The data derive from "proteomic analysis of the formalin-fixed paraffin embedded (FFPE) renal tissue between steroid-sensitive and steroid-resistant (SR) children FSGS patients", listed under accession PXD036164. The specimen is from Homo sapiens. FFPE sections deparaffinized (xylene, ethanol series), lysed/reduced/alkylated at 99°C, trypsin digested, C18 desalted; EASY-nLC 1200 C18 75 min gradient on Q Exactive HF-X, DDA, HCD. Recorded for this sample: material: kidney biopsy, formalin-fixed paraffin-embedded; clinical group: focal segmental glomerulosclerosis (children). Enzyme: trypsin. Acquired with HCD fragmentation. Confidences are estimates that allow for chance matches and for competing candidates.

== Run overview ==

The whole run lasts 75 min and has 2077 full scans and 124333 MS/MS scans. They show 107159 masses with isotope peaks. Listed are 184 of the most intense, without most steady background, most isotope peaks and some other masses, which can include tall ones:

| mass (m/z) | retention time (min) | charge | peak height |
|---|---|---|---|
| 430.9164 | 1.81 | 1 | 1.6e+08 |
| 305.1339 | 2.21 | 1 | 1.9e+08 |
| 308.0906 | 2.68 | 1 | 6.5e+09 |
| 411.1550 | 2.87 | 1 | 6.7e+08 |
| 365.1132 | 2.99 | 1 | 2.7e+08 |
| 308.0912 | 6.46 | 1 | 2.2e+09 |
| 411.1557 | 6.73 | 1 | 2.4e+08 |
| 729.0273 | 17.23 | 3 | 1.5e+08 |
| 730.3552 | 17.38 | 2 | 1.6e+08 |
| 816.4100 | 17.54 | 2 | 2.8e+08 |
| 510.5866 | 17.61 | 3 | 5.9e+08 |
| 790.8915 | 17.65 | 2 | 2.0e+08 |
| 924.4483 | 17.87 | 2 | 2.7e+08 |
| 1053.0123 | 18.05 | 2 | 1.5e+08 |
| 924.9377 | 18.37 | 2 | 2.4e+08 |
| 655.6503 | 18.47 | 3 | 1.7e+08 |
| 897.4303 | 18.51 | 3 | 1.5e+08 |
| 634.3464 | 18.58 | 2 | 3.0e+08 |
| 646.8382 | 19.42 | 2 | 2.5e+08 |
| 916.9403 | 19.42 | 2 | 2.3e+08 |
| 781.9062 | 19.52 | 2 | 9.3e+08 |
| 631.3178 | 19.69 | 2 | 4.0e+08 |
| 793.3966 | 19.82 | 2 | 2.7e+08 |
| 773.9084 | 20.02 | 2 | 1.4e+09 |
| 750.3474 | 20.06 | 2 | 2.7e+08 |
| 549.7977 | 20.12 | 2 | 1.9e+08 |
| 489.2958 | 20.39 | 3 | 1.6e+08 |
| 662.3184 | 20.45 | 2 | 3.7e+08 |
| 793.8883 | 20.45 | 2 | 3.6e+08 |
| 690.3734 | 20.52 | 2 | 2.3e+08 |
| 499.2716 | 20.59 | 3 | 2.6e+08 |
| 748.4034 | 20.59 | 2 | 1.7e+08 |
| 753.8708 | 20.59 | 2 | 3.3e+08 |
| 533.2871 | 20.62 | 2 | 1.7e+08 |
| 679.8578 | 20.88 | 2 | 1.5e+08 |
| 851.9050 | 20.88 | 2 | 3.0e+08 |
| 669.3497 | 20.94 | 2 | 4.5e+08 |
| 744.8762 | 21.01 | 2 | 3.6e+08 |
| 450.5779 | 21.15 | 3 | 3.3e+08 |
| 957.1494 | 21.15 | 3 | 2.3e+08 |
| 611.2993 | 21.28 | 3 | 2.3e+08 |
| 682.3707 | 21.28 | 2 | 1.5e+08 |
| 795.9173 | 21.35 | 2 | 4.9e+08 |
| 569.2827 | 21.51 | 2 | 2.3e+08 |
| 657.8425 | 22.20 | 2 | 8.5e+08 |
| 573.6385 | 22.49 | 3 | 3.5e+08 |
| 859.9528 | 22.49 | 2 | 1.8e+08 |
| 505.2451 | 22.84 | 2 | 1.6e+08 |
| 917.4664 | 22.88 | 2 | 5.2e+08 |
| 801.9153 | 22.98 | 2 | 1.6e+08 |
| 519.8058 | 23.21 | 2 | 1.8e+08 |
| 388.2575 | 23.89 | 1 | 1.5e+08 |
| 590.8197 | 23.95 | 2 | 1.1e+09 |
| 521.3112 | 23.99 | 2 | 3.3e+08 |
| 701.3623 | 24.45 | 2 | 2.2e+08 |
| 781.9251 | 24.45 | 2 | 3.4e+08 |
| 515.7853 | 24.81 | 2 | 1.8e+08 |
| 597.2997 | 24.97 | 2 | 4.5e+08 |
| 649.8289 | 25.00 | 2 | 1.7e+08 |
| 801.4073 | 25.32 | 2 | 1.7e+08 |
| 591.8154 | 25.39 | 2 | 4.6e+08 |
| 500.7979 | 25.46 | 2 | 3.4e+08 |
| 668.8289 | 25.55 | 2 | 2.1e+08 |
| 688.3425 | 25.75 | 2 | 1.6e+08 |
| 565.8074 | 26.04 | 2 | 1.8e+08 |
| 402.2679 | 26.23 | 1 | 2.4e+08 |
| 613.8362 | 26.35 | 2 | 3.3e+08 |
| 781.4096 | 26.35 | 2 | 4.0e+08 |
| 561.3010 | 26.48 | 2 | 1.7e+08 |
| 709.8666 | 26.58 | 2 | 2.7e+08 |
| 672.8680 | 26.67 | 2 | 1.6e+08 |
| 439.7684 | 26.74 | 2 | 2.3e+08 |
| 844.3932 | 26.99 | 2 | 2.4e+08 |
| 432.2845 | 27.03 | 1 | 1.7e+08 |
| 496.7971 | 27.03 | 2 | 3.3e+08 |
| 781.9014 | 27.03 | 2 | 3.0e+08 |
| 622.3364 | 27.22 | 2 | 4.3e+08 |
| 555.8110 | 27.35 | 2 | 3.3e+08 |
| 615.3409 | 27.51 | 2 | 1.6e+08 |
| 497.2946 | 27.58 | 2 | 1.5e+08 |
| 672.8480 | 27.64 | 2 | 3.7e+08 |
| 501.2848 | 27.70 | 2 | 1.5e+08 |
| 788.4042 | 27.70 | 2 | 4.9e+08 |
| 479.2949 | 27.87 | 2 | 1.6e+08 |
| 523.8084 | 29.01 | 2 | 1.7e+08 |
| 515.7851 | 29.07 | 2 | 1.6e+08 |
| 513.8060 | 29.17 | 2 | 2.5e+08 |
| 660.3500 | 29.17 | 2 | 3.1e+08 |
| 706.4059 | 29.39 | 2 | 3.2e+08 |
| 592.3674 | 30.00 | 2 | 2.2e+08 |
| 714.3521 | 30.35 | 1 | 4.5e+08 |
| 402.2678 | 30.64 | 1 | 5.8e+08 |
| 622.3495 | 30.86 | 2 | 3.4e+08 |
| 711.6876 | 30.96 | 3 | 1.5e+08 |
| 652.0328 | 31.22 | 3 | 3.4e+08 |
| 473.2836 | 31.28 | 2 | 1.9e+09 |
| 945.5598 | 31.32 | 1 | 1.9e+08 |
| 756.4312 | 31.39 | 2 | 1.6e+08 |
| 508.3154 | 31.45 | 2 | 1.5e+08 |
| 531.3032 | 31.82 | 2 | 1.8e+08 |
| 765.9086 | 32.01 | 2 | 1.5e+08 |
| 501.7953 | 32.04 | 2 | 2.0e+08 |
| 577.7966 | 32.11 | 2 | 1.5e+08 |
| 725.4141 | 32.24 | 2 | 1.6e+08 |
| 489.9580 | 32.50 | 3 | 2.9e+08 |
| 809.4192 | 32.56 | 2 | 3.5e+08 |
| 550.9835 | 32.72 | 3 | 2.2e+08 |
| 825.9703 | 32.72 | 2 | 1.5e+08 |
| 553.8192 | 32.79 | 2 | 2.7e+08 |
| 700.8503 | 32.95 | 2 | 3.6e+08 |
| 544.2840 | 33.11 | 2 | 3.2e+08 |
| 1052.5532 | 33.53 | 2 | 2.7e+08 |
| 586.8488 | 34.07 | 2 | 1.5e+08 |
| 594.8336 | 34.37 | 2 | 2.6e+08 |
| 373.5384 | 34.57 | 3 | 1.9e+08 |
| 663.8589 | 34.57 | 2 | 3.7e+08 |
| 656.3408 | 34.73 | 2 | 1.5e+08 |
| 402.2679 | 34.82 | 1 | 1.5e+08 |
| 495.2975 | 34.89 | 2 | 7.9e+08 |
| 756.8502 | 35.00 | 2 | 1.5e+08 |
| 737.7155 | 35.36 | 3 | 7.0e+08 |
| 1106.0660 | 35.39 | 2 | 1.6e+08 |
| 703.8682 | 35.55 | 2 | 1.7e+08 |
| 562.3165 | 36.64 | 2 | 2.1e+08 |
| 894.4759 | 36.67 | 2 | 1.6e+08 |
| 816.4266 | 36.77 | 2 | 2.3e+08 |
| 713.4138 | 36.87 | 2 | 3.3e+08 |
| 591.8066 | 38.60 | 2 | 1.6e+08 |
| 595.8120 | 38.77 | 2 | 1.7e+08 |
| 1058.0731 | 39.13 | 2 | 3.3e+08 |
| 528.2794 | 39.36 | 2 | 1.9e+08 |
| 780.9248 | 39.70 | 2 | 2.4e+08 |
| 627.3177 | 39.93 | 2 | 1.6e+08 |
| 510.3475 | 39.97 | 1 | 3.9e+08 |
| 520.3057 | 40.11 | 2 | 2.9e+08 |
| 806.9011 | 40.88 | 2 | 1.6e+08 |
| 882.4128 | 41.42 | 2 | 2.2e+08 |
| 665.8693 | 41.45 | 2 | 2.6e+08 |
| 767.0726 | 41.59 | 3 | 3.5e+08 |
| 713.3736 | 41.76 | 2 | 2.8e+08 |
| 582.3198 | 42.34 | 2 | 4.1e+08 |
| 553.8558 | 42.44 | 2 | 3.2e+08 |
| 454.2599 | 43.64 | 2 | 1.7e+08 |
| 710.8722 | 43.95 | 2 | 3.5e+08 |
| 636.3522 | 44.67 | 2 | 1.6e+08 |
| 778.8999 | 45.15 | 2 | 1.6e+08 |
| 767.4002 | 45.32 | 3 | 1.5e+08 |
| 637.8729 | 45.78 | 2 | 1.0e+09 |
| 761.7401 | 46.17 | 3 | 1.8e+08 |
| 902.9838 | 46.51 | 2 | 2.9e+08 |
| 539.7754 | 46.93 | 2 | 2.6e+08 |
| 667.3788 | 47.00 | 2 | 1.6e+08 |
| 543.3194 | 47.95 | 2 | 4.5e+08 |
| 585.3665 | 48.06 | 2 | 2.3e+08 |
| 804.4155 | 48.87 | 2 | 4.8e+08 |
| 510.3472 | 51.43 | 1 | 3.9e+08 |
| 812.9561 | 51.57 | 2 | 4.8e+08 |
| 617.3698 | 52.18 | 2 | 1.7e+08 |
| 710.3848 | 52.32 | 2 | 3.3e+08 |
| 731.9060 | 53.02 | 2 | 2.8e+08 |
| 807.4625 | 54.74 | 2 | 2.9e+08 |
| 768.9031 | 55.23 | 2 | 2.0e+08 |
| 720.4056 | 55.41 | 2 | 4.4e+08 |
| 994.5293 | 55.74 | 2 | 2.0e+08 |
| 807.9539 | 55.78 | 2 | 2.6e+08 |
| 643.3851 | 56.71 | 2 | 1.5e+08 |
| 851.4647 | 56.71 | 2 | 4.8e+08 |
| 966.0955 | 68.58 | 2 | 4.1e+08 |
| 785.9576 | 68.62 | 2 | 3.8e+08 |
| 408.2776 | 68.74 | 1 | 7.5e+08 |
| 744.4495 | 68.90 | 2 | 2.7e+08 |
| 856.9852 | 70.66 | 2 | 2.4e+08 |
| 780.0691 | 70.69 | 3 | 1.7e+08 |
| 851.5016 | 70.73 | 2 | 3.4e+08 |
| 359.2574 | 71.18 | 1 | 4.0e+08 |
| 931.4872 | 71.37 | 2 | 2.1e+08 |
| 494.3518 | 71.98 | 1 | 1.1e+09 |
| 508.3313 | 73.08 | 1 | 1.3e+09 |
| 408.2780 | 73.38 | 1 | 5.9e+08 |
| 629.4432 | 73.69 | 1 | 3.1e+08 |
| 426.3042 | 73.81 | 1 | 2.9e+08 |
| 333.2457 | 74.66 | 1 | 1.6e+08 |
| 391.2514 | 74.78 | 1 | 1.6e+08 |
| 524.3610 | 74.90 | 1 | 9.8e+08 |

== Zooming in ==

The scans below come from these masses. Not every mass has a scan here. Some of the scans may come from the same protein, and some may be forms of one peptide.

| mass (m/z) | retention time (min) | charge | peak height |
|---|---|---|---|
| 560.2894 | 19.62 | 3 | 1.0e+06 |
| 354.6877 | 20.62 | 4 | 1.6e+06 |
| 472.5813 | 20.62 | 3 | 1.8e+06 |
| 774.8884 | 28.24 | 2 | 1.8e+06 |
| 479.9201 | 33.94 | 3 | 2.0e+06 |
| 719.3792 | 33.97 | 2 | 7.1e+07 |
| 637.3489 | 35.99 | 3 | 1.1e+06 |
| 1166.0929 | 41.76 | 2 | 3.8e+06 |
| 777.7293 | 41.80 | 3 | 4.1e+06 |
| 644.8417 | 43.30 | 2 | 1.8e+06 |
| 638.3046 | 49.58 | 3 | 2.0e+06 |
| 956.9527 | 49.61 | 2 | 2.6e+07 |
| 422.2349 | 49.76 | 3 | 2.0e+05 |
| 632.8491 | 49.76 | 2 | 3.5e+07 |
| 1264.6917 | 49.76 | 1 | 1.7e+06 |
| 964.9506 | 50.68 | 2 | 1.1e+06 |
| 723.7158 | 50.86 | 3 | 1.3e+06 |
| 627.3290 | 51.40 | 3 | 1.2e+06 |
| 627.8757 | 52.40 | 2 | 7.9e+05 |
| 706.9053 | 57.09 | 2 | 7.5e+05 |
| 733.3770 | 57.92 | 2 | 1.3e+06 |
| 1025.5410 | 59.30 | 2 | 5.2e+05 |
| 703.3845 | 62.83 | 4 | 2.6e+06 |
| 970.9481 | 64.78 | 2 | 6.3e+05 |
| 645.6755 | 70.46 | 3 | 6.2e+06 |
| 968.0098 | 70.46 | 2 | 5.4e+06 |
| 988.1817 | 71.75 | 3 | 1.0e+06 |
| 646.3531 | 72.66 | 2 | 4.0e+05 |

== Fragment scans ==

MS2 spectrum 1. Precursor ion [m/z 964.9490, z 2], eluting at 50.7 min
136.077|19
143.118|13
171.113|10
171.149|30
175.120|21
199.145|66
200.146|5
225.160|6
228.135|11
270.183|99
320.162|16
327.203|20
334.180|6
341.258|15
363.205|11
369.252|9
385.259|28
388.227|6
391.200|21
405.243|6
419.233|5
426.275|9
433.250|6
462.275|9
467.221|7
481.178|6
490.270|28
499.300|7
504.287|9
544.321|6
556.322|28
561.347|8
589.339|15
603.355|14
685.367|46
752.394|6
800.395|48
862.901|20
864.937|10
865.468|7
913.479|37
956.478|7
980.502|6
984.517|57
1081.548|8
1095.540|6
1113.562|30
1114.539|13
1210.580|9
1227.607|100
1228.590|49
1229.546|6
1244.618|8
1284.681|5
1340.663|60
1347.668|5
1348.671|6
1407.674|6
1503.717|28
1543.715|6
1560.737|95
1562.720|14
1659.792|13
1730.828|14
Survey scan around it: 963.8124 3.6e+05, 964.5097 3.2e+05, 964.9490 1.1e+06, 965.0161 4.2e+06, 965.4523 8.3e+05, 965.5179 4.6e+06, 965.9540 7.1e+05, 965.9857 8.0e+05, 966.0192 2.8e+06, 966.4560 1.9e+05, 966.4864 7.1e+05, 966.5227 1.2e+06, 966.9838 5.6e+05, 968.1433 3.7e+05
Suggested sequence: GFPGYM[+31.9898]YTDLATIYER
Reliability: fairly high
Protein: V-type proton ATPase subunit B, brain isoform (ATP6V1B2, P21281) (or a close relative)
Interpreted peaks: Imm-Y at 136.077 | y1 at 175.120 | y3 at 467.221 | y6 at 752.394 | y14^2 at 862.901 | y7 at 865.468 | y8 at 980.502 | y9 at 1081.548 | y10-NH3 at 1227.607 | y10 at 1244.618 | y11 at 1407.674

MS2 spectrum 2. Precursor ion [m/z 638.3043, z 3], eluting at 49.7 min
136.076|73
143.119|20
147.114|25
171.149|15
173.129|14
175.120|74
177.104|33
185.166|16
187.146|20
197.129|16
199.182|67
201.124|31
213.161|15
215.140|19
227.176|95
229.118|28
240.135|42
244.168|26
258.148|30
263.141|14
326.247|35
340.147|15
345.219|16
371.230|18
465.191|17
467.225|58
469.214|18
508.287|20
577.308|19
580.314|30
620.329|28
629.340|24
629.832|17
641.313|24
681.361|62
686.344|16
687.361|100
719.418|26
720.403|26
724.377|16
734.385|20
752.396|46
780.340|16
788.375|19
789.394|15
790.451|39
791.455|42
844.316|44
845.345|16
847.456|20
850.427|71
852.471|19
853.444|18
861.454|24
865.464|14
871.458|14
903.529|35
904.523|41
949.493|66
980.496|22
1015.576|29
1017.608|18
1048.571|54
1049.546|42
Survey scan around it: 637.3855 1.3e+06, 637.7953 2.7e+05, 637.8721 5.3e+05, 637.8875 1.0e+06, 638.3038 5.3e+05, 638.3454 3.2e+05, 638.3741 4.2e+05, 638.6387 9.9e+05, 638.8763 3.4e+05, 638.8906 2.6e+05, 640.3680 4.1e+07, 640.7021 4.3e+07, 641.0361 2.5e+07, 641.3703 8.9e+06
Relative to scan 1, the neutral mass is about 15.99 Da lighter. The peaks in common include that scan's y1, y3, y6, y7 and y8.
Suggested sequence: GFPGYM[+15.9949]YTDLATIYER
Reliability: fairly high
Protein: V-type proton ATPase subunit B, brain isoform (ATP6V1B2, P21281) (or a close relative)
Interpreted peaks: Imm-Y at 136.076 | y1 at 175.120 | a2 at 177.104 | y3 at 467.225 | y4 at 580.314 | y5 at 681.361 | y6-H2O at 734.385 | y6 at 752.396 | y7-H2O at 847.456 | y7 at 865.464 | y8 at 980.496
Further peaks fit a co-eluting peptide: LLVVYPWTQR [z=2] - b2 at 227.176 | b3 at 326.247 | y5 at 687.361 | y6 at 850.427 | y7 at 949.493

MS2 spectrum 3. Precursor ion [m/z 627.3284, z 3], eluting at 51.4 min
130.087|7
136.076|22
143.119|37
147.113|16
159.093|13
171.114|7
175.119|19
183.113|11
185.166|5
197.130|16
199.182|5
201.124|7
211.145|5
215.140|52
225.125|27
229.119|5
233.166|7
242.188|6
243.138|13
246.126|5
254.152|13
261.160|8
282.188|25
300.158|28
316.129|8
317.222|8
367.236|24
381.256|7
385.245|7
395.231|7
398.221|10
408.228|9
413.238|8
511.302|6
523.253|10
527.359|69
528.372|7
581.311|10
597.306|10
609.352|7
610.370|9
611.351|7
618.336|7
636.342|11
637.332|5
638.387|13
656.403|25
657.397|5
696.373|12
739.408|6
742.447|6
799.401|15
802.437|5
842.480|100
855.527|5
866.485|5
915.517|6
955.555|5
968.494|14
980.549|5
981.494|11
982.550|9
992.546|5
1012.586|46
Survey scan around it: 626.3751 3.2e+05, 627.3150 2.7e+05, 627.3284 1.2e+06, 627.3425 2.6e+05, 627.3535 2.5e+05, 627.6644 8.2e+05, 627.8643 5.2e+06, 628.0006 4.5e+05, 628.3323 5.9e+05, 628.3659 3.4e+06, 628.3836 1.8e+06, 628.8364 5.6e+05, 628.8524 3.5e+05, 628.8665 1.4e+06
Suggested sequence: IFHIVENDLYIDFGGK
Reliability: high
Protein: Small ribosomal subunit protein bS1m (MRPS28, Q9Y2Q9)
Interpreted peaks: y1-NH3 at 130.087 | Imm-Y at 136.076 | y1 at 147.113 | a2 at 233.166 | b2 at 261.160 | b3 at 398.221 | y4 at 408.228 | b4 at 511.302 | y5 at 523.253 | b5 at 610.370 | y6-H2O at 618.336 | y6 at 636.342 | b6 at 739.408 | y7 at 799.401 | b8 at 968.494
Further peaks fit a co-eluting peptide: ELGIWEPLAVK [z=2] - b3 at 300.158 | y3 at 317.222 | b4 at 413.238 | y5 at 527.359 | y6 at 656.403 | y7 at 842.480 | y9 at 1012.586

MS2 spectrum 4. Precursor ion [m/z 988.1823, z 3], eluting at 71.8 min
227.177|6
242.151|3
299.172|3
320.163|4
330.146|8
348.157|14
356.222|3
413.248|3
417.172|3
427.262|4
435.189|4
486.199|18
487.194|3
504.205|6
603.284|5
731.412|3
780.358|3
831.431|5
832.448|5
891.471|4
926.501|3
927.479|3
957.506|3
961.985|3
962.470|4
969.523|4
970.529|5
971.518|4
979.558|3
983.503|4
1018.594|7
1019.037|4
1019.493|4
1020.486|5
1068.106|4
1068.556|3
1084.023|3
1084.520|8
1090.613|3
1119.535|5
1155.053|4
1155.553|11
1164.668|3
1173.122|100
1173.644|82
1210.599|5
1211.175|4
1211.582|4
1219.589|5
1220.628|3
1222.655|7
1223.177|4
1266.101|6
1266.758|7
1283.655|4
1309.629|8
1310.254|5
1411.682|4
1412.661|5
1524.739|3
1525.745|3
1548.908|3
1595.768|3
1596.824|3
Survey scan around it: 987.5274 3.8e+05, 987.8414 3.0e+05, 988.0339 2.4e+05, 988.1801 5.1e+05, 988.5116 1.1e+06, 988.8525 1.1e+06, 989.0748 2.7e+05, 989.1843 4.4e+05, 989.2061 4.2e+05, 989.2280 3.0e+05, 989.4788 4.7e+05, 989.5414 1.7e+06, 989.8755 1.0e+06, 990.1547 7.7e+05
Suggested sequence: ILQAVQ[+0.9840]AAEDAAGQALQQADHTWATVVR
Reliability: low
Other contenders: ILQ[+0.9840]AVQAAEDAAGQALQQADHTWATVVR - very low
The site of the modification is ambiguous.
Protein: Laminin subunit alpha-5 (LAMA5, O15230)
Interpreted peaks (first sequence): b2 at 227.177 | y3-NH3 at 356.222 | y6 at 731.412 | y7 at 832.448 | y18^2 at 961.985 | y8 at 969.523 | y8 13C at 970.529 | y19^2 at 1019.493 | y20^2 at 1084.023 | y21^2 at 1119.535 | y22^2 at 1155.053 | y23-H2O^2 at 1210.599 | y23^2 at 1219.589 | y11 at 1283.655 | y12 at 1411.682

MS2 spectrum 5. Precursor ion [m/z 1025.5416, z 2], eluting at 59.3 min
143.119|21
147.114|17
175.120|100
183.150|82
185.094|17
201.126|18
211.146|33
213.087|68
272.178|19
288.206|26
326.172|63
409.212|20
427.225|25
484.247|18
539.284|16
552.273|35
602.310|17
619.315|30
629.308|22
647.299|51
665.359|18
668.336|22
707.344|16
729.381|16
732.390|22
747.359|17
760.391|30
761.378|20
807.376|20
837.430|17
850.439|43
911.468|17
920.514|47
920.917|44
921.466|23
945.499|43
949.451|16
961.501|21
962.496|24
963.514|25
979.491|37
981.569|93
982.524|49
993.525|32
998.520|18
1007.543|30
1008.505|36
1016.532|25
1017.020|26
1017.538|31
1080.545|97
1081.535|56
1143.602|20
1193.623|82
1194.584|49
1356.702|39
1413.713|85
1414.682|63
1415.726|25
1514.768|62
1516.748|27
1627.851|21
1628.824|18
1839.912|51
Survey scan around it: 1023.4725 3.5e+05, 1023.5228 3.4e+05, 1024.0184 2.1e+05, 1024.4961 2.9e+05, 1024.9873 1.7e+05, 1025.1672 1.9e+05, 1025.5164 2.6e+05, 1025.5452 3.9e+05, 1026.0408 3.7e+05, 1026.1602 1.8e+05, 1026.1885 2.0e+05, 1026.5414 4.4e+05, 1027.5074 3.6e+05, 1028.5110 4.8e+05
Suggested sequence: PIPDLTGYITEGQIYVDR
Reliability: high
Protein: V-type proton ATPase subunit B, brain isoform (ATP6V1B2, P21281)
Interpreted peaks: y1 at 175.120 | a2 at 183.150 | b2 at 211.146 | internal IPD at 326.172 | internal PDLT at 427.225 | internal PDLTG at 484.247 | y4 at 552.273 | y5 at 665.359 | y12^2 at 707.344 | y7 at 850.439 | y16-H2O^2 at 911.468 | y8 at 979.491 | prec-H2O^2 at 1016.532 | prec-NH3^2 at 1017.020 | y9 at 1080.545 | y10 at 1193.623 | y11 at 1356.702 | y12 at 1413.713 | y13 at 1514.768 | y14 at 1627.851 | y16 at 1839.912

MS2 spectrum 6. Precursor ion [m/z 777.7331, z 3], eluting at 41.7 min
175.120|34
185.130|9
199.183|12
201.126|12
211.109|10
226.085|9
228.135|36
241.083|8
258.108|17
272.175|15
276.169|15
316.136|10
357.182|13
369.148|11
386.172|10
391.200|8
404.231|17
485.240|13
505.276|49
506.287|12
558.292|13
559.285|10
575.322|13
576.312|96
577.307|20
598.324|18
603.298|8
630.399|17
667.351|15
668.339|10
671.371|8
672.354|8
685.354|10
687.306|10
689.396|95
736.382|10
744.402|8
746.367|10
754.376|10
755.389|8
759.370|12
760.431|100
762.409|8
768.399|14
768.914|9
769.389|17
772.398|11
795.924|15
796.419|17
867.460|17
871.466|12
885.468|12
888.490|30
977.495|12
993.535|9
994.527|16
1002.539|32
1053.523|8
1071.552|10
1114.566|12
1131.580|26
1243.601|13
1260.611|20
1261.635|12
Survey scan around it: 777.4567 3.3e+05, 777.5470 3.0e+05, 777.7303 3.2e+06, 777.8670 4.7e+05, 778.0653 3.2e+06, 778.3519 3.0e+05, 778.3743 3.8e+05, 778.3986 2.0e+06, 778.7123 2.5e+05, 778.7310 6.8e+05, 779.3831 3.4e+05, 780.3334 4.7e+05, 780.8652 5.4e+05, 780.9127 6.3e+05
Suggested sequence: VQEQLSSLWEENQALATQTR
Reliability: high
Protein: Laminin subunit alpha-5 (LAMA5, O15230)
Interpreted peaks: y1 at 175.120 | internal AL at 185.130 | internal LS at 201.126 | b2-NH3 at 211.109 | b2 at 228.135 | internal QE at 258.108 | y2 at 276.169 | b3 at 357.182 | internal QEQ at 386.172 | y3 at 404.231 | b4 at 485.240 | y4 at 505.276 | y5-H2O at 558.292 | y5-NH3 at 559.285 | y5 at 576.312 | b5 at 598.324 | b6-H2O at 667.351 | b6 at 685.354 | y6 at 689.396 | b7-H2O at 754.376 | y7 at 760.431 | b7 at 772.398 | b8-H2O at 867.460 | y8-NH3 at 871.466 | b8 at 885.468 | y8 at 888.490 | y9 at 1002.539 | b9-H2O at 1053.523 | b9 at 1071.552 | y10-NH3 at 1114.566 | y10 at 1131.580 | y11-NH3 at 1243.601 | y11 at 1260.611

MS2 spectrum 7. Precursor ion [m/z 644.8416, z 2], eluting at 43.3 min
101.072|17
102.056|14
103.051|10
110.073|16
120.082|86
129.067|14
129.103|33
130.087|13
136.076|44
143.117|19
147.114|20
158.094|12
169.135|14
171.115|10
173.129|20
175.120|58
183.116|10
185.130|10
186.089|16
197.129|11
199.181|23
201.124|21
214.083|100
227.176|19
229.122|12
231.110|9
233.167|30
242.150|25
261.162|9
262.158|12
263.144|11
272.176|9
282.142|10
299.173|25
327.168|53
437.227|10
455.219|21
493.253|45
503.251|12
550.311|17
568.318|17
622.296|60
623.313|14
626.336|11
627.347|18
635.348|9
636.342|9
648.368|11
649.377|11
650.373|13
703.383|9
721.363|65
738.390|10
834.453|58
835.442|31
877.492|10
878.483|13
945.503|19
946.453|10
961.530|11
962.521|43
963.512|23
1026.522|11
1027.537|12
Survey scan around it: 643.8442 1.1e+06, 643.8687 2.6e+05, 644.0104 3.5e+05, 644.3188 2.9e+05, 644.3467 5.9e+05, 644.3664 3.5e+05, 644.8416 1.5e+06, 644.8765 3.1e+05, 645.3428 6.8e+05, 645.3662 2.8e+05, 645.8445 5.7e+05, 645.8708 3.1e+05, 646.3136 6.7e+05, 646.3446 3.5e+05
Suggested sequence: [+27.9949]-GQLQLVEGNFR
Reliability: fairly high
Protein: Laminin subunit alpha-5 (LAMA5, O15230)
Interpreted peaks: Imm-Q at 101.072 | Imm-E at 102.056 | Imm-F at 120.082 | y1-NH3 at 158.094 | y1 at 175.120 | a2 at 186.089 | b2 at 214.083 | internal QL at 242.150 | a3 at 299.173 | b3 at 327.168 | b4 at 455.219 | y4 at 493.253 | b5 at 568.318 | y5 at 622.296 | b6-H2O at 649.377 | y6 at 721.363 | y7 at 834.453 | b8-H2O at 835.442 | y8 at 962.521

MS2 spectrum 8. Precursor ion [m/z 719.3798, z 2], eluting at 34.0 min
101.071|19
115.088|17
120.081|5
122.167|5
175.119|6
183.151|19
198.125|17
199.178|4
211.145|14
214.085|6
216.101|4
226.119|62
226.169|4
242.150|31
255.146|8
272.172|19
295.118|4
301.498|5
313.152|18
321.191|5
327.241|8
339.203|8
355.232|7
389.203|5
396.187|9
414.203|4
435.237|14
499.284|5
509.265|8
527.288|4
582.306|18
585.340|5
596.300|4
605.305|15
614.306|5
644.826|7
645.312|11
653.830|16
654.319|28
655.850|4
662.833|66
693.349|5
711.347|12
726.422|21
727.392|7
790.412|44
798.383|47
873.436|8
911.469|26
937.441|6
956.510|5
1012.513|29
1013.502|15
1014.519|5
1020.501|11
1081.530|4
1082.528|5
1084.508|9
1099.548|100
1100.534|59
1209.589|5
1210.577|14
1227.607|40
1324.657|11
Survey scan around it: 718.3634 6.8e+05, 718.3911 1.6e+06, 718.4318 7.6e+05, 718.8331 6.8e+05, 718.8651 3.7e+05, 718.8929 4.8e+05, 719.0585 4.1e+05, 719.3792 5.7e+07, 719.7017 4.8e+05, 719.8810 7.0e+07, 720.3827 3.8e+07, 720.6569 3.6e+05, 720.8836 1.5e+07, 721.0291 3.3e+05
Suggested sequence: IPQSTLSEFYPR
Reliability: high
Protein: V-type proton ATPase subunit B, brain isoform (ATP6V1B2, P21281)
Interpreted peaks: Imm-Q at 101.071 | Imm-F at 120.081 | y1 at 175.119 | a2 at 183.151 | internal PQ-CO at 198.125 | b2 at 211.145 | internal PQ at 226.119 | y2-NH3 at 255.146 | y2 at 272.172 | internal PQS at 313.152 | b3-H2O at 321.191 | b3 at 339.203 | internal STLS at 389.203 | internal PQST at 414.203 | y3 at 435.237 | b5 at 527.288 | y4 at 582.306 | y10-H2O^2 at 605.305 | y10^2 at 614.306 | y11-H2O^2 at 653.830 | y11-NH3^2 at 654.319 | y11^2 at 662.833 | y5 at 711.347 | y6 at 798.383 | y7 at 911.469 | y8 at 1012.513 | y9-H2O at 1081.530 | y9-NH3 at 1082.528 | y9 at 1099.548 | y10-H2O at 1209.589 | y10-NH3 at 1210.577 | y10 at 1227.607 | y11 at 1324.657

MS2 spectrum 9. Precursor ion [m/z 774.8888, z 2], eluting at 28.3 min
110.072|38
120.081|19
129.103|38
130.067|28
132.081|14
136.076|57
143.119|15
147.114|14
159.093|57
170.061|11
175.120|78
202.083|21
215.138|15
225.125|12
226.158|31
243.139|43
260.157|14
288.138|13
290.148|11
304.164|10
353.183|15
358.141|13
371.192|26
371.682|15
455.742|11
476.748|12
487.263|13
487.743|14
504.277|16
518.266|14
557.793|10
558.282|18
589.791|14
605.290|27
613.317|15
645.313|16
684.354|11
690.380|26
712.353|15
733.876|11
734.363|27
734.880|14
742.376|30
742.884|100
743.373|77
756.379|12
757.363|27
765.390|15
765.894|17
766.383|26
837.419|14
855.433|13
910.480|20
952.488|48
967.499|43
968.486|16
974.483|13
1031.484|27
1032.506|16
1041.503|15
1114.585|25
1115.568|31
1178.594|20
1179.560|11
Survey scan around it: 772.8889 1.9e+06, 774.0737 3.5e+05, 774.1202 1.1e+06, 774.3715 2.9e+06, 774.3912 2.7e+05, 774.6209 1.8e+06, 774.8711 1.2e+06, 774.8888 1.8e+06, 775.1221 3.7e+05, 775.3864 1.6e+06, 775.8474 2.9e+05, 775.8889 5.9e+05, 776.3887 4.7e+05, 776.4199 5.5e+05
Suggested sequence: [+27.9949]-TLQFGHM[+15.9949]SVTVER
Reliability: fairly high
Protein: Laminin subunit alpha-5 (LAMA5, O15230)
Interpreted peaks: Imm-H at 110.072 | Imm-F at 120.081 | y1 at 175.120 | a2 at 215.138 | b2-H2O at 225.125 | b2 at 243.139 | y2 at 304.164 | b3-H2O at 353.183 | b3 at 371.192 | y8-CH4SO^2 at 455.742 | y4-NH3 at 487.263 | y8^2 at 487.743 | y4 at 504.277 | b4 at 518.266 | y10-CH4SO^2 at 557.793 | y10^2 at 589.791 | y11-NH3^2 at 645.313 | a6 at 684.354 | y6 at 690.380 | b6 at 712.353 | prec-CH4SO^2 at 742.884 | prec-NH3^2 at 766.383 | y7 at 837.419 | y8-CH4SO at 910.480 | y9-CH4SO at 967.499 | y8 at 974.483 | y9 at 1031.484 | y10 at 1178.594

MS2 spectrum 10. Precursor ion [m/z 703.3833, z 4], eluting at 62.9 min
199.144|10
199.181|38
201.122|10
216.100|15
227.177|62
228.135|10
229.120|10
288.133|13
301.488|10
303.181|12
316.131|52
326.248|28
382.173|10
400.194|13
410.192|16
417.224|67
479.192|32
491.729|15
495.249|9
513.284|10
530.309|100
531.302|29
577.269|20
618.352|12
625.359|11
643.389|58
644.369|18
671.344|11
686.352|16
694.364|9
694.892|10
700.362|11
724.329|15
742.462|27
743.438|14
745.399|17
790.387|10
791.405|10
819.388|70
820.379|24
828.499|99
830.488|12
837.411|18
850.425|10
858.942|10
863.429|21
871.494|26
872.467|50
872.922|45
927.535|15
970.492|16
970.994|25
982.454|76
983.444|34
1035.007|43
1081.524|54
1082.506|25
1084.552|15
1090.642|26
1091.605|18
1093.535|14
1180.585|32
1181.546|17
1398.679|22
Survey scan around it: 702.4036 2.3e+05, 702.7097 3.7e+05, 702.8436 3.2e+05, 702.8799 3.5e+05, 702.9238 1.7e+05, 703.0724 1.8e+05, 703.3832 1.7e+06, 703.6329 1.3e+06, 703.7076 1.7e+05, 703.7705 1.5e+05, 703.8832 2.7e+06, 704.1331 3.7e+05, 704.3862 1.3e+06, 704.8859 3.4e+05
Suggested sequence: YAFLLHGYQPAHPTFPVEVLINAGR
Reliability: fairly high
Protein: Laminin subunit alpha-5 (LAMA5, O15230)
Interpreted peaks: y3 at 303.181 | b3 at 382.173 | y4-NH3 at 400.194 | y4 at 417.224 | y5-NH3 at 513.284 | y5 at 530.309 | y6 at 643.389 | y7 at 742.462 | b6 at 745.399 | b14-NH3^2 at 790.387 | b15-H2O^2 at 863.429 | y8 at 871.494 | b17^2 at 970.492 | b17^2 13C at 970.994 | b18^2 at 1035.007 | b19^2 at 1084.552 | b9 at 1093.535 | b12 at 1398.679

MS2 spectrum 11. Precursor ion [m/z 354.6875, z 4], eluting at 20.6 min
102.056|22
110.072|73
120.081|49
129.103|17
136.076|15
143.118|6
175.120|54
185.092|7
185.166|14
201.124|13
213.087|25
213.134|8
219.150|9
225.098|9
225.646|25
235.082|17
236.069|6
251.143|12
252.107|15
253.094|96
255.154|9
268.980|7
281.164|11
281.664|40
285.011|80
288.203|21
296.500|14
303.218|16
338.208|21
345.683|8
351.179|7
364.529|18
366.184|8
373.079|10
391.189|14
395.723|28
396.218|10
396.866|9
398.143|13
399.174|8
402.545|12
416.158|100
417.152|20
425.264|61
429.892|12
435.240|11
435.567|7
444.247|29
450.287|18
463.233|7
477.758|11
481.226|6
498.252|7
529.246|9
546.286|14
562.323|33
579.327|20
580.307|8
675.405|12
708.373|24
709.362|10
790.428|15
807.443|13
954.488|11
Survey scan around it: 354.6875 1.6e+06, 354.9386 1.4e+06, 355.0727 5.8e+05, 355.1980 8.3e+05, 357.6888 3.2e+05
Suggested sequence: DHYLPDLHHLR
Reliability: high
Protein: Laminin subunit alpha-5 (LAMA5, O15230)
Interpreted peaks: Imm-H at 110.072 | Imm-Y at 136.076 | y1 at 175.120 | internal PD-CO at 185.092 | internal PD at 213.087 | y3^2 at 213.134 | a2 at 225.098 | b2-H2O at 235.082 | b2 at 253.094 | y4^2 at 281.664 | y2 at 288.203 | y7^3 at 296.500 | y5^2 at 338.208 | y6^2 at 395.723 | b3-H2O at 398.143 | b3 at 416.158 | y3 at 425.264 | y7-H2O^2 at 435.240 | y7^2 at 444.247 | internal PDLH at 463.233 | b4 at 529.246 | y4 at 562.323 | y5 at 675.405 | y6 at 790.428
Further peaks fit a co-eluting peptide: LVNHFVEEFKR [z=4] - y3 at 450.287 | y4 at 579.327 | y5 at 708.373 | y6 at 807.443

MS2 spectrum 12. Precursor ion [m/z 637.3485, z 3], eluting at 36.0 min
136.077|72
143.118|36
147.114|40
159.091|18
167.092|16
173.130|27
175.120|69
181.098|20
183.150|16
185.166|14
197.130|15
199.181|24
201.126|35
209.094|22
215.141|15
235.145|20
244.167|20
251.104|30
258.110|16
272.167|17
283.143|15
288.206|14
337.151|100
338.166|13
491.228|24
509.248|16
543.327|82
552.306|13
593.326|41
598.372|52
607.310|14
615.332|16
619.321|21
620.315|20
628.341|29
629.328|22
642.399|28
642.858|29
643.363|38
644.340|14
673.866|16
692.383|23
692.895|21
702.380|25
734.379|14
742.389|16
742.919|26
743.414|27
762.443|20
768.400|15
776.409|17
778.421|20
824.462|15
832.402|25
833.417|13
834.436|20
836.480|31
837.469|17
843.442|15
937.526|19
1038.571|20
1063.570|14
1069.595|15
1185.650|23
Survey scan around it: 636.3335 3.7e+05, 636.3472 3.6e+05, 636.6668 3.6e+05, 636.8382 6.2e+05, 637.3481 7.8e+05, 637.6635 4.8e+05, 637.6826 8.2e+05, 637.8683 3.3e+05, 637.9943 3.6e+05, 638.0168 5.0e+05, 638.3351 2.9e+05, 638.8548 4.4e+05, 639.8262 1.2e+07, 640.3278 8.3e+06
Suggested sequence: EPQATVVFTTH[+57.0215]VPTLGR
Reliability: fairly high
Protein: Laminin subunit alpha-5 (LAMA5, O15230)
Interpreted peaks: y1 at 175.120 | b2-H2O at 209.094 | y5^2 at 272.167 | b3-H2O at 337.151 | y5 at 543.327 | y10^2 at 593.326 | y6 at 642.399 | y11^2 at 642.858 | y11^2 13C at 643.363 | y13^2 at 742.919 | y7 at 836.480 | y8 at 937.526 | y9 at 1038.571 | y10 at 1185.650

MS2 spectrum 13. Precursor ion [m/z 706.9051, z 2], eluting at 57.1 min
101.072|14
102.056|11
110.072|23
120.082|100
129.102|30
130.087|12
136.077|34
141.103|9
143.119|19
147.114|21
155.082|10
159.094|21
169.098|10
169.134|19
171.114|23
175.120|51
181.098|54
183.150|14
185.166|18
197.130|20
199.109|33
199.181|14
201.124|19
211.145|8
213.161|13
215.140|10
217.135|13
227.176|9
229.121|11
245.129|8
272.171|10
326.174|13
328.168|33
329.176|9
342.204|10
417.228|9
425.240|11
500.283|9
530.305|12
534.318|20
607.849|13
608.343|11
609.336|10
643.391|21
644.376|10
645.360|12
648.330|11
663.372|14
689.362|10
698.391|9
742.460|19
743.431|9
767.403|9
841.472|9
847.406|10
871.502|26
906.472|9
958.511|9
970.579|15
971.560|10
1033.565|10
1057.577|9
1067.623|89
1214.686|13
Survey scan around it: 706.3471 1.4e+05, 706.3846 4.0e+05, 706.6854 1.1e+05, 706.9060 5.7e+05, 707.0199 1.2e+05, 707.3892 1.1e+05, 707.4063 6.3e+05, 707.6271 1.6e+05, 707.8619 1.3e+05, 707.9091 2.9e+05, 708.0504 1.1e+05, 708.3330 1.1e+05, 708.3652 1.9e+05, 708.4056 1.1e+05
Relative to scan 10, this peptide measures about 1397.71 Da lighter. Recurring here: scan 10's y4, y5, y6, y7 and y8.
Suggested sequence: PTFPVEVLINAGR
Reliability: high
Protein: Laminin subunit alpha-5 (LAMA5, O15230)
Interpreted peaks: Imm-E at 102.056 | Imm-F at 120.082 | internal PV-CO at 169.134 | a2 at 171.114 | y1 at 175.120 | b2-H2O at 181.098 | internal VL-CO at 185.166 | internal PV at 197.130 | b2 at 199.109 | internal LI-CO at 199.181 | internal VE-CO at 201.124 | internal VL at 213.161 | internal FP-CO at 217.135 | internal LI at 227.176 | internal VE at 229.121 | internal FP at 245.129 | internal PVE at 326.174 | b3-H2O at 328.168 | internal EVL at 342.204 | y4 at 417.228 | internal PVEV at 425.240 | y5 at 530.305 | y10^2 at 534.318 | y11^2 at 607.849 | y6 at 643.391 | prec-NH3^2 at 698.391 | y7 at 742.460 | y8 at 871.502 | y9 at 970.579 | y10 at 1067.623 | y11 at 1214.686

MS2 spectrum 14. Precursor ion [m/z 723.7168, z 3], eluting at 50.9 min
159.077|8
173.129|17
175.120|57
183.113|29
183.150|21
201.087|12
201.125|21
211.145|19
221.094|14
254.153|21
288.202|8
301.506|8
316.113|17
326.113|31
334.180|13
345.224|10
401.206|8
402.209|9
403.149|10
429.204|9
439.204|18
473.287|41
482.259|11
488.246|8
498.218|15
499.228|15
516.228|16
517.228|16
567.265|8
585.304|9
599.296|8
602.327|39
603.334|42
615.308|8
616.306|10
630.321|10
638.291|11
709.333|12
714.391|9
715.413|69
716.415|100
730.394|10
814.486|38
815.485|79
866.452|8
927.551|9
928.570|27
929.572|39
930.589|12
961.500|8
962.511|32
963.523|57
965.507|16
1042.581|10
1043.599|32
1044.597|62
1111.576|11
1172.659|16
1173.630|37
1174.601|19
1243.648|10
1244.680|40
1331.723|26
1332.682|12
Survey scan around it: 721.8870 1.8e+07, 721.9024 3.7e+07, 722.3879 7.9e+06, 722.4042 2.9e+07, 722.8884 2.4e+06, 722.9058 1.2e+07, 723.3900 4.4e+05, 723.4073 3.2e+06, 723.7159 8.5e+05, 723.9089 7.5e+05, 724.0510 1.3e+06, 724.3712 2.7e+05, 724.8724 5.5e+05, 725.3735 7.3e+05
Suggested sequence: IPIFSAAGLPHNEIAAQIC[+47.9847]R
Reliability: low
Protein: V-type proton ATPase subunit B, brain isoform (ATP6V1B2, P21281) (or a close relative), if the peptide is right
Interpreted peaks: y1 at 175.120 | a2 at 183.150 | b2 at 211.145 | y2 at 326.113 | y3 at 439.204 | y4 at 567.265 | y5 at 638.291 | y6 at 709.333

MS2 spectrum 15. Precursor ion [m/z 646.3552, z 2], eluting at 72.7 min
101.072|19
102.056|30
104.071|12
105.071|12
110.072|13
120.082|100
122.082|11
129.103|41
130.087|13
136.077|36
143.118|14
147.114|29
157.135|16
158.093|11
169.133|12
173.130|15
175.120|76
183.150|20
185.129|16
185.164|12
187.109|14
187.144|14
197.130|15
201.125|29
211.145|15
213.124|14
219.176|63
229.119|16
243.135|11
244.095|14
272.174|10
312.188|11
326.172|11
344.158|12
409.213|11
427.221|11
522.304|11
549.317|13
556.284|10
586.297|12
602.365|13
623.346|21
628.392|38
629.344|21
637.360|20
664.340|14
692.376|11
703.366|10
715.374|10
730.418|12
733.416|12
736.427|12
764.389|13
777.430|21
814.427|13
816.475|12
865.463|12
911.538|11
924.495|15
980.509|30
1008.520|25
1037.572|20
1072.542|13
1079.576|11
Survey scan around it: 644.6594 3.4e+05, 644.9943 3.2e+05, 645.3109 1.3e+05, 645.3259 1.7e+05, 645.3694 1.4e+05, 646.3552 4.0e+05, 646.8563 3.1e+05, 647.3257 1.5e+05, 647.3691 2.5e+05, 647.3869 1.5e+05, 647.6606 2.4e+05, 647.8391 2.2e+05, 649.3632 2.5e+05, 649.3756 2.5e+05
Suggested sequence: [+27.9949]-IAVDELFTSLR
Reliability: fairly high
Protein: Sec1 family domain-containing protein 2 (SCFD2, Q8WU76)
Interpreted peaks: Imm-E at 102.056 | Imm-F at 120.082 | y1-NH3 at 158.093 | y1 at 175.120 | a2 at 185.129 | b2 at 213.124 | b3 at 312.188 | b4-H2O at 409.213 | b4 at 427.221 | y5 at 623.346 | y6 at 736.427 | y7 at 865.463 | y8 at 980.509 | y9 at 1079.576

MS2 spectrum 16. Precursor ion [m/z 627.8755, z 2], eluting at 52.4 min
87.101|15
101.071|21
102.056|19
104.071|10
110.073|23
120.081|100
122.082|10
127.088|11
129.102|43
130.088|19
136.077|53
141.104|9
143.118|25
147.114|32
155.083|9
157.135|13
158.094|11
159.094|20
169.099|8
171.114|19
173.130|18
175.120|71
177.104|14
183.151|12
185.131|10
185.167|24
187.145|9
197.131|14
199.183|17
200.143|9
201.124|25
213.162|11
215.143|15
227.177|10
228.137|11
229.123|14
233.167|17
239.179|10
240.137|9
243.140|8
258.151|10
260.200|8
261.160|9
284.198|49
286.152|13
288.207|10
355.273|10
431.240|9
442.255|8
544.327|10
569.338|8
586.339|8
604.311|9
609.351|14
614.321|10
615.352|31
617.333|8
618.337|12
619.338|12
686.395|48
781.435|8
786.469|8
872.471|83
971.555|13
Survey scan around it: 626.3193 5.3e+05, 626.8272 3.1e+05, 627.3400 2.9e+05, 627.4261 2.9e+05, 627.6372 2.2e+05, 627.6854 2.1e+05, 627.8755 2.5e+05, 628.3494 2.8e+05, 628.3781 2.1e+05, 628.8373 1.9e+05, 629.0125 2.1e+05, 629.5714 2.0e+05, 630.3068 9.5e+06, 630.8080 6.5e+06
Suggested sequence: LGLVWAALQGAR
Reliability: high
Protein: Laminin subunit alpha-5 (LAMA5, O15230)
Interpreted peaks: Imm-Q at 101.071 | a2 at 143.118 | y1-NH3 at 158.094 | Imm-W at 159.094 | b2 at 171.114 | y1 at 175.120 | b3 at 284.198 | y3-NH3 at 286.152 | y4 at 431.240 | y5 at 544.327 | b5 at 569.338 | y6 at 615.352 | y7 at 686.395 | y8 at 872.471 | y9 at 971.555

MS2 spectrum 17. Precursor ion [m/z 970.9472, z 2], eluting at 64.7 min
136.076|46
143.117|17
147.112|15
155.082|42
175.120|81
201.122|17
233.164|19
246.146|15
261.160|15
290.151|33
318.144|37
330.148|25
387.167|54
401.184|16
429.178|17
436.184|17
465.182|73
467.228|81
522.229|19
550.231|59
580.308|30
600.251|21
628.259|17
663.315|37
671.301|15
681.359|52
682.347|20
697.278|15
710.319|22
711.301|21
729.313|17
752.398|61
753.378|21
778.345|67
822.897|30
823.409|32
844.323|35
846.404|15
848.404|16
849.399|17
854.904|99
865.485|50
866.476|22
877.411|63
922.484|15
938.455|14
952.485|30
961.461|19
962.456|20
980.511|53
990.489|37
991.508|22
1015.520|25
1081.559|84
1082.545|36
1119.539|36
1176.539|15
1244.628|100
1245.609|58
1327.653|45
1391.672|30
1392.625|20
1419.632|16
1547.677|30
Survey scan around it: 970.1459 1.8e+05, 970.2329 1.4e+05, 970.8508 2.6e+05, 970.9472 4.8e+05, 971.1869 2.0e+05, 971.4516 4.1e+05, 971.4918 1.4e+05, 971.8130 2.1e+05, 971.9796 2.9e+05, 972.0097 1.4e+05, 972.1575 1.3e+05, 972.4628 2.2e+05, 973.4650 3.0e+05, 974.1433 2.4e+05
Compared with scan 2, this peptide measures about 27.99 Da heavier. Shared peaks include scan 2's y1, y3, y4, y5, y6 and y8.
Suggested sequence: [+27.9949]-GFPGYM[+15.9949]YTDLATIYER
Reliability: fairly high
Protein: V-type proton ATPase subunit B, brain isoform (ATP6V1B2, P21281) (or a close relative)
Interpreted peaks: Imm-Y at 136.076 | internal PG at 155.082 | y1 at 175.120 | internal PGY at 318.144 | b3 at 330.148 | b4 at 387.167 | internal PGYM[+15.9949] at 465.182 | y3 at 467.228 | b5 at 550.231 | y4 at 580.308 | y5 at 681.359 | b6 at 697.278 | y6 at 752.398 | y14^2 at 854.904 | y7 at 865.485 | y8 at 980.511 | y9 at 1081.559 | y10 at 1244.628 | y11-CH4SO at 1327.653 | y11 at 1391.672

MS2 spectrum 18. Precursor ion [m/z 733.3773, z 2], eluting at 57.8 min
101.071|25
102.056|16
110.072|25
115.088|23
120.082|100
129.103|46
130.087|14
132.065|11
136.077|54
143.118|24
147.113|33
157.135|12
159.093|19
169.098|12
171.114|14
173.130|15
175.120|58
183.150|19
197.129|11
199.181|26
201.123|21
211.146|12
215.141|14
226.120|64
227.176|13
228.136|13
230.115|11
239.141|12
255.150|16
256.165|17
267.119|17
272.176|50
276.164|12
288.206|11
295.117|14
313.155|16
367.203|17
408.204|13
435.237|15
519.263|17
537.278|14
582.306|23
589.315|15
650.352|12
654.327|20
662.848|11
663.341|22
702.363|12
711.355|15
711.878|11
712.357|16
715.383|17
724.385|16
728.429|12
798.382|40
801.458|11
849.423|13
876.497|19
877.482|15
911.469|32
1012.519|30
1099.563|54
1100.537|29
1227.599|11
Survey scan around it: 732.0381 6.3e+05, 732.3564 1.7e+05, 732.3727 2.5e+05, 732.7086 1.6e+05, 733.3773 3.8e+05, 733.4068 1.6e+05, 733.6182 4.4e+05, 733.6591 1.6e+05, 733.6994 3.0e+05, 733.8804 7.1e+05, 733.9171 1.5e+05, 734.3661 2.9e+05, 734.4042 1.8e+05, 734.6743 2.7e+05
Compared with scan 8, the neutral mass is about 27.99 Da heavier. Recurring here: that scan's y3, y4, y5, y6, y7, y8, y9 and y10. Moved by the same mass: scan 8's b2 to 239.141, b3 to 367.203.
Suggested sequence: [+27.9949]-IPQSTLSEFYPR
Reliability: fairly high
Protein: V-type proton ATPase subunit B, brain isoform (ATP6V1B2, P21281)
Interpreted peaks: Imm-Q at 101.071 | Imm-E at 102.056 | Imm-F at 120.082 | Imm-Y at 136.077 | internal LS-CO at 173.130 | y1 at 175.120 | internal TL-H2O at 197.129 | internal LS at 201.123 | a2 at 211.146 | internal TL at 215.141 | internal PQ at 226.120 | b2 at 239.141 | y2-NH3 at 255.150 | y2 at 272.176 | internal PQS at 313.155 | b3 at 367.203 | y3 at 435.237 | b5-H2O at 537.278 | y4 at 582.306 | b6-H2O at 650.352 | y11-NH3^2 at 654.327 | y5 at 711.355 | y6 at 798.382 | y7 at 911.469 | y8 at 1012.519 | y9 at 1099.563 | y10 at 1227.599

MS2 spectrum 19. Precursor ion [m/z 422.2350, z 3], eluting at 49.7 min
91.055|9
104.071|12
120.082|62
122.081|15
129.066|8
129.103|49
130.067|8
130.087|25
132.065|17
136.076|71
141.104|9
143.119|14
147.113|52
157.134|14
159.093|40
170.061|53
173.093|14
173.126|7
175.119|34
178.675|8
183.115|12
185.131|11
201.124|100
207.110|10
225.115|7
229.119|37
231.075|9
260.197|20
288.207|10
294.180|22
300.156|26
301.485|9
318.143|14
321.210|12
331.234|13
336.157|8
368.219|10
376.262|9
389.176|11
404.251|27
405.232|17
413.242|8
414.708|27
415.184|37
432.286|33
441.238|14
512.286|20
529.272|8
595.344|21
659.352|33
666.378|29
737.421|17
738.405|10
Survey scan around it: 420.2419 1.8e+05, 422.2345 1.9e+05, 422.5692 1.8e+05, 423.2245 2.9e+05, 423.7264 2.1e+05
Suggested sequence: DLADLAAYTALK
Reliability: high
Protein: Laminin subunit alpha-5 (LAMA5, O15230)
Interpreted peaks: y1-H2O at 129.103 | y1-NH3 at 130.087 | Imm-Y at 136.076 | y1 at 147.113 | internal LA-CO at 157.134 | internal TA at 173.093 | internal LA at 185.131 | a2 at 201.124 | b2 at 229.119 | y2 at 260.197 | b3 at 300.156 | internal AYT-H2O at 318.143 | y3 at 331.234 | internal AYT at 336.157 | internal LADL at 413.242 | b4 at 415.184 | y4 at 432.286 | y5 at 595.344 | y6 at 666.378 | y7 at 737.421

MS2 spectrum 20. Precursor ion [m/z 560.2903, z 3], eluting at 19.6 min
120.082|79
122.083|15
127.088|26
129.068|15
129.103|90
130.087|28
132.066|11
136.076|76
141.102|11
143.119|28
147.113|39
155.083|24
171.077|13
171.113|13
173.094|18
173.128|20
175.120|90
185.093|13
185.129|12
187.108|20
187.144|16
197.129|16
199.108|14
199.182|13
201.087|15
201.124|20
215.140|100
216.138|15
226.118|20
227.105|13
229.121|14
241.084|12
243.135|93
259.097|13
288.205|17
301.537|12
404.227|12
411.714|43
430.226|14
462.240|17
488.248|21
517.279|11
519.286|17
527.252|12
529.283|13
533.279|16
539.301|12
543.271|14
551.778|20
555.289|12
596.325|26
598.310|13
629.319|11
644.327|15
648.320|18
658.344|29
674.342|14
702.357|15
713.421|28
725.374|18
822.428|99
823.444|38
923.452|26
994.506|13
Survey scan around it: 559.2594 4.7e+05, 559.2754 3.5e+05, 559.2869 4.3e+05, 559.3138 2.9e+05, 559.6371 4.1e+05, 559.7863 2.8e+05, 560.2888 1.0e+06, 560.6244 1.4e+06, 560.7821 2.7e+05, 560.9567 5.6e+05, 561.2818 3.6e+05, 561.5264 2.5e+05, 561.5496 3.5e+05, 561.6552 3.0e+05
Suggested sequence: LELEEAATPEGH[+57.0215]AVR
Reliability: medium
Protein: Laminin subunit alpha-5 (LAMA5, O15230), if the peptide is right
Interpreted peaks: y1 at 175.120 | a2 at 215.140 | b2 at 243.135 | y7^2 at 411.714 | y8^2 at 462.240 | y10^2 at 533.279 | y4 at 539.301 | y5 at 596.325 | y6 at 725.374 | y7 at 822.428 | y8 at 923.452 | y9 at 994.506

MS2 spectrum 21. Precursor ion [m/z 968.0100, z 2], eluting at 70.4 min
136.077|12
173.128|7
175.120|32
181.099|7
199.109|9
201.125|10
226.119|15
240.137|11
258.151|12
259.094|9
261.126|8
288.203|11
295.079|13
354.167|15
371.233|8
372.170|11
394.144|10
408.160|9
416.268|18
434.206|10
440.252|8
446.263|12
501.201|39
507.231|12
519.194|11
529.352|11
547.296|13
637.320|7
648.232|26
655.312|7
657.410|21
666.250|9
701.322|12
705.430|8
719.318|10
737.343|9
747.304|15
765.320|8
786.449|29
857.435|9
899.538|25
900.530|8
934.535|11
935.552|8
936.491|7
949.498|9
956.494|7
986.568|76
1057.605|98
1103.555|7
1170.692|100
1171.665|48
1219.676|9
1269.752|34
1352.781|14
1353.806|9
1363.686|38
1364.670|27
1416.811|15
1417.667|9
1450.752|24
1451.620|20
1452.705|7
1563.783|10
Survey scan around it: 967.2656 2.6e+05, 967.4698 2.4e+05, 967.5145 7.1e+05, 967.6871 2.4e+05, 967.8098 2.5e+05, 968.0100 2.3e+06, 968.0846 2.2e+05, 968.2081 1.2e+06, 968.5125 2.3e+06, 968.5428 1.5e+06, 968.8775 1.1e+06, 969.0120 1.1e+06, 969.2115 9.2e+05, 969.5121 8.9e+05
Suggested sequence: EELM[+15.9949]M[+15.9949]VLASLEQLQIR
Reliability: high
Protein: Laminin subunit alpha-5 (LAMA5, O15230)
Interpreted peaks: internal SL-CO at 173.128 | y1 at 175.120 | internal SL at 201.125 | b2 at 259.094 | internal LM[+15.9949] at 261.126 | y2 at 288.203 | internal M[+15.9949]M[+15.9949] at 295.079 | b3-H2O at 354.167 | internal VLAS at 371.233 | y3 at 416.268 | b4-H2O at 501.201 | internal LM[+15.9949]M[+15.9949]V at 507.231 | y4 at 529.352 | b5-H2O at 648.232 | y5 at 657.410 | b5 at 666.250 | b6-CH4SO at 701.322 | b6-H2O at 747.304 | b6 at 765.320 | y6 at 786.449 | y7 at 899.538 | y8 at 986.568 | y9 at 1057.605 | y10 at 1170.692 | y11 at 1269.752 | y12 at 1416.811

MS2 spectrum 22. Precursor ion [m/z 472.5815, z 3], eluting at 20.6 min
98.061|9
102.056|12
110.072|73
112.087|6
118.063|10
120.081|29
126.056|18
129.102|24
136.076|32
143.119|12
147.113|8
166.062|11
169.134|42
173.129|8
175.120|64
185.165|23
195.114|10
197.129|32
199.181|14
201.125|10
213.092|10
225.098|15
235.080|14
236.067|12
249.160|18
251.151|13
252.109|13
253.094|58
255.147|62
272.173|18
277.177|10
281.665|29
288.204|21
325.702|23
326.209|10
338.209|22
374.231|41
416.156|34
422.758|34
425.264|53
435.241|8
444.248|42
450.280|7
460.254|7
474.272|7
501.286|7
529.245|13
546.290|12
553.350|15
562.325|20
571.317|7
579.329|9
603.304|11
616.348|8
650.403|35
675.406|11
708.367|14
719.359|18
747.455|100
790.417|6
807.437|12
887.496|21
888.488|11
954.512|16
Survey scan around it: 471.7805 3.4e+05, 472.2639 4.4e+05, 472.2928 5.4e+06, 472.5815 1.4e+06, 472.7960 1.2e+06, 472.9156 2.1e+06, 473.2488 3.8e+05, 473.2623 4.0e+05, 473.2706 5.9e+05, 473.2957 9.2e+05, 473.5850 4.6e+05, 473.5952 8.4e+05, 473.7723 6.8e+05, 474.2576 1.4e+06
The same neutral mass as scan 11, at another charge and at about the same time. Recurring here: that scan's y1, y2, y3, y4, y4^2, y5, y5^2 and y7^2.
Suggested sequence: DHYLPDLHHLR
Reliability: high
Protein: Laminin subunit alpha-5 (LAMA5, O15230)
Interpreted peaks: Imm-H at 110.072 | Imm-R-NH3 at 112.087 | Imm-Y at 136.076 | y1 at 175.120 | a2 at 225.098 | b2-H2O at 235.080 | b2 at 253.094 | y4^2 at 281.665 | y2 at 288.204 | y5^2 at 338.209 | b3 at 416.156 | y3 at 425.264 | y7-H2O^2 at 435.241 | y7^2 at 444.248 | b4 at 529.245 | y4 at 562.325 | y5 at 675.406 | y7 at 887.496
Further peaks fit a co-eluting peptide: LVNHFVEEFKR [z=3] - y4 at 579.329 | y5 at 708.367 | y6 at 807.437 | y7 at 954.512

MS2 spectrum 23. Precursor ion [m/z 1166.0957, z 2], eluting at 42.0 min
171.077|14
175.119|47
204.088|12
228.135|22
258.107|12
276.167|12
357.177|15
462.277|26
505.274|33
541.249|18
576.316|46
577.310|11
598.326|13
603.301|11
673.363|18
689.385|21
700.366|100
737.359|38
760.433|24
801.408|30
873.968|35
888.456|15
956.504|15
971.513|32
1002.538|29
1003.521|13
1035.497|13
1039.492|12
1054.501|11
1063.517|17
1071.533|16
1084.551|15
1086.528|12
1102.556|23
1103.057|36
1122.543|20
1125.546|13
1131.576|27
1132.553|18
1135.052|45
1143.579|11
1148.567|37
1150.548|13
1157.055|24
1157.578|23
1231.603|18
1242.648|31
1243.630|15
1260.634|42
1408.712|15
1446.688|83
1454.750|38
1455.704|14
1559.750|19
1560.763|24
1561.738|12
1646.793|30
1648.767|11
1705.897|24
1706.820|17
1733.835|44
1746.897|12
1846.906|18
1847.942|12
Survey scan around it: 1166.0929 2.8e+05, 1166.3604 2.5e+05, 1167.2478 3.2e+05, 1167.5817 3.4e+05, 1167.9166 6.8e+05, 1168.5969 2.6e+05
The same neutral mass as scan 6, in a different charge state and at about the same time. Shared peaks include that scan's y2, y4, y5, y6, y7, y9, y10 and y11.
Suggested sequence: VQEQLSSLWEENQALATQTR
Reliability: high
Protein: Laminin subunit alpha-5 (LAMA5, O15230)
Interpreted peaks: y1 at 175.119 | b2 at 228.135 | y2 at 276.167 | b3 at 357.177 | y4 at 505.274 | y5 at 576.316 | b5 at 598.326 | y6 at 689.385 | y7 at 760.433 | y9 at 1002.538 | b9-NH3 at 1054.501 | b9 at 1071.533 | y10 at 1131.576 | prec-H2O^2 at 1157.055 | prec-NH3^2 at 1157.578 | y11 at 1260.634 | y12 at 1446.688 | y13 at 1559.750 | y13 13C at 1560.763 | y14 at 1646.793 | y15 at 1733.835 | y16 at 1846.906

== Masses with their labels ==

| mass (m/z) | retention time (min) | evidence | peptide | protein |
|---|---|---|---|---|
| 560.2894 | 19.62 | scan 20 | LELEEAATPEGH[+57.0215]AVR (uncertain) | LAMA5, if the peptide is right |
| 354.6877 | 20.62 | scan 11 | DHYLPDLHHLR | LAMA5 |
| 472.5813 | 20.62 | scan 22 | DHYLPDLHHLR | LAMA5 |
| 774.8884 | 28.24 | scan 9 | [+27.9949]-TLQFGHM[+15.9949]SVTVER | LAMA5 |
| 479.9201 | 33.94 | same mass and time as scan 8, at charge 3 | IPQSTLSEFYPR | ATP6V1B2 |
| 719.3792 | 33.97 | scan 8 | IPQSTLSEFYPR | ATP6V1B2 |
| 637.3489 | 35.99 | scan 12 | EPQATVVFTTH[+57.0215]VPTLGR | LAMA5 |
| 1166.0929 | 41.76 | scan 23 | VQEQLSSLWEENQALATQTR | LAMA5 |
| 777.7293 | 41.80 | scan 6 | VQEQLSSLWEENQALATQTR | LAMA5 |
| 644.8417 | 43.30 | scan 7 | [+27.9949]-GQLQLVEGNFR | LAMA5 |
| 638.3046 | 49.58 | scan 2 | GFPGYM[+15.9949]YTDLATIYER | ATP6V1B2 (or a close relative) |
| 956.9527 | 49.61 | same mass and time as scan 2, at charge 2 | GFPGYM[+15.9949]YTDLATIYER | ATP6V1B2 (or a close relative) |
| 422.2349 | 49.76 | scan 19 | DLADLAAYTALK | LAMA5 |
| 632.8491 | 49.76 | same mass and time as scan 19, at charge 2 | DLADLAAYTALK | LAMA5 |
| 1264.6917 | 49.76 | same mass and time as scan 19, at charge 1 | DLADLAAYTALK | LAMA5 |
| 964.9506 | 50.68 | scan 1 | GFPGYM[+31.9898]YTDLATIYER | ATP6V1B2 (or a close relative) |
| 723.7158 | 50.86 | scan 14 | IPIFSAAGLPHNEIAAQIC[+47.9847]R (only a guess) | ATP6V1B2 (or a close relative), if the peptide is right |
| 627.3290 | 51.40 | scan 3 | IFHIVENDLYIDFGGK | MRPS28 |
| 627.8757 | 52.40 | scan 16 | LGLVWAALQGAR | LAMA5 |
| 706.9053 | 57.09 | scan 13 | PTFPVEVLINAGR | LAMA5 |
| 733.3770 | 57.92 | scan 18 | [+27.9949]-IPQSTLSEFYPR | ATP6V1B2 |
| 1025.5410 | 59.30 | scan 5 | PIPDLTGYITEGQIYVDR | ATP6V1B2 |
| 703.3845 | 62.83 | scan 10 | YAFLLHGYQPAHPTFPVEVLINAGR | LAMA5 |
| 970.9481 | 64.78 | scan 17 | [+27.9949]-GFPGYM[+15.9949]YTDLATIYER | ATP6V1B2 (or a close relative) |
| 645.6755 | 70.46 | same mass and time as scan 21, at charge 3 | EELM[+15.9949]M[+15.9949]VLASLEQLQIR | LAMA5 |
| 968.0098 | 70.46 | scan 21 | EELM[+15.9949]M[+15.9949]VLASLEQLQIR | LAMA5 |
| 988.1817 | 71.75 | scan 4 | ILQAVQ[+0.9840]AAEDAAGQALQQADHTWATVVR (site uncertain) | LAMA5 |
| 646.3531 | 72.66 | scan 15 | [+27.9949]-IAVDELFTSLR | SCFD2 |

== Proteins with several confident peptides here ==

- Scans 1, 2, 5, 8, 17 and 18: 3 peptides of V-type proton ATPase subunit B, brain isoform (ATP6V1B2, P21281). These scans cover residues 322-337, 364-381 and 495-506 of its 511 residues. 1 of the peptides could also come from a close relative. Scan 14 may belong here too.
- Scans 4, 6, 7, 9, 10, 11, 12, 13, 16, 19, 21, 22 and 23: 11 peptides of Laminin subunit alpha-5 (LAMA5, O15230). These scans cover residues 865-875, 1282-1323, 1760-1770, 1781-1796, 2352-2371, 2528-2555, 2583-2594, 2752-2763 and 2836-2848 of its 3695 residues. Scan 20 may belong here too.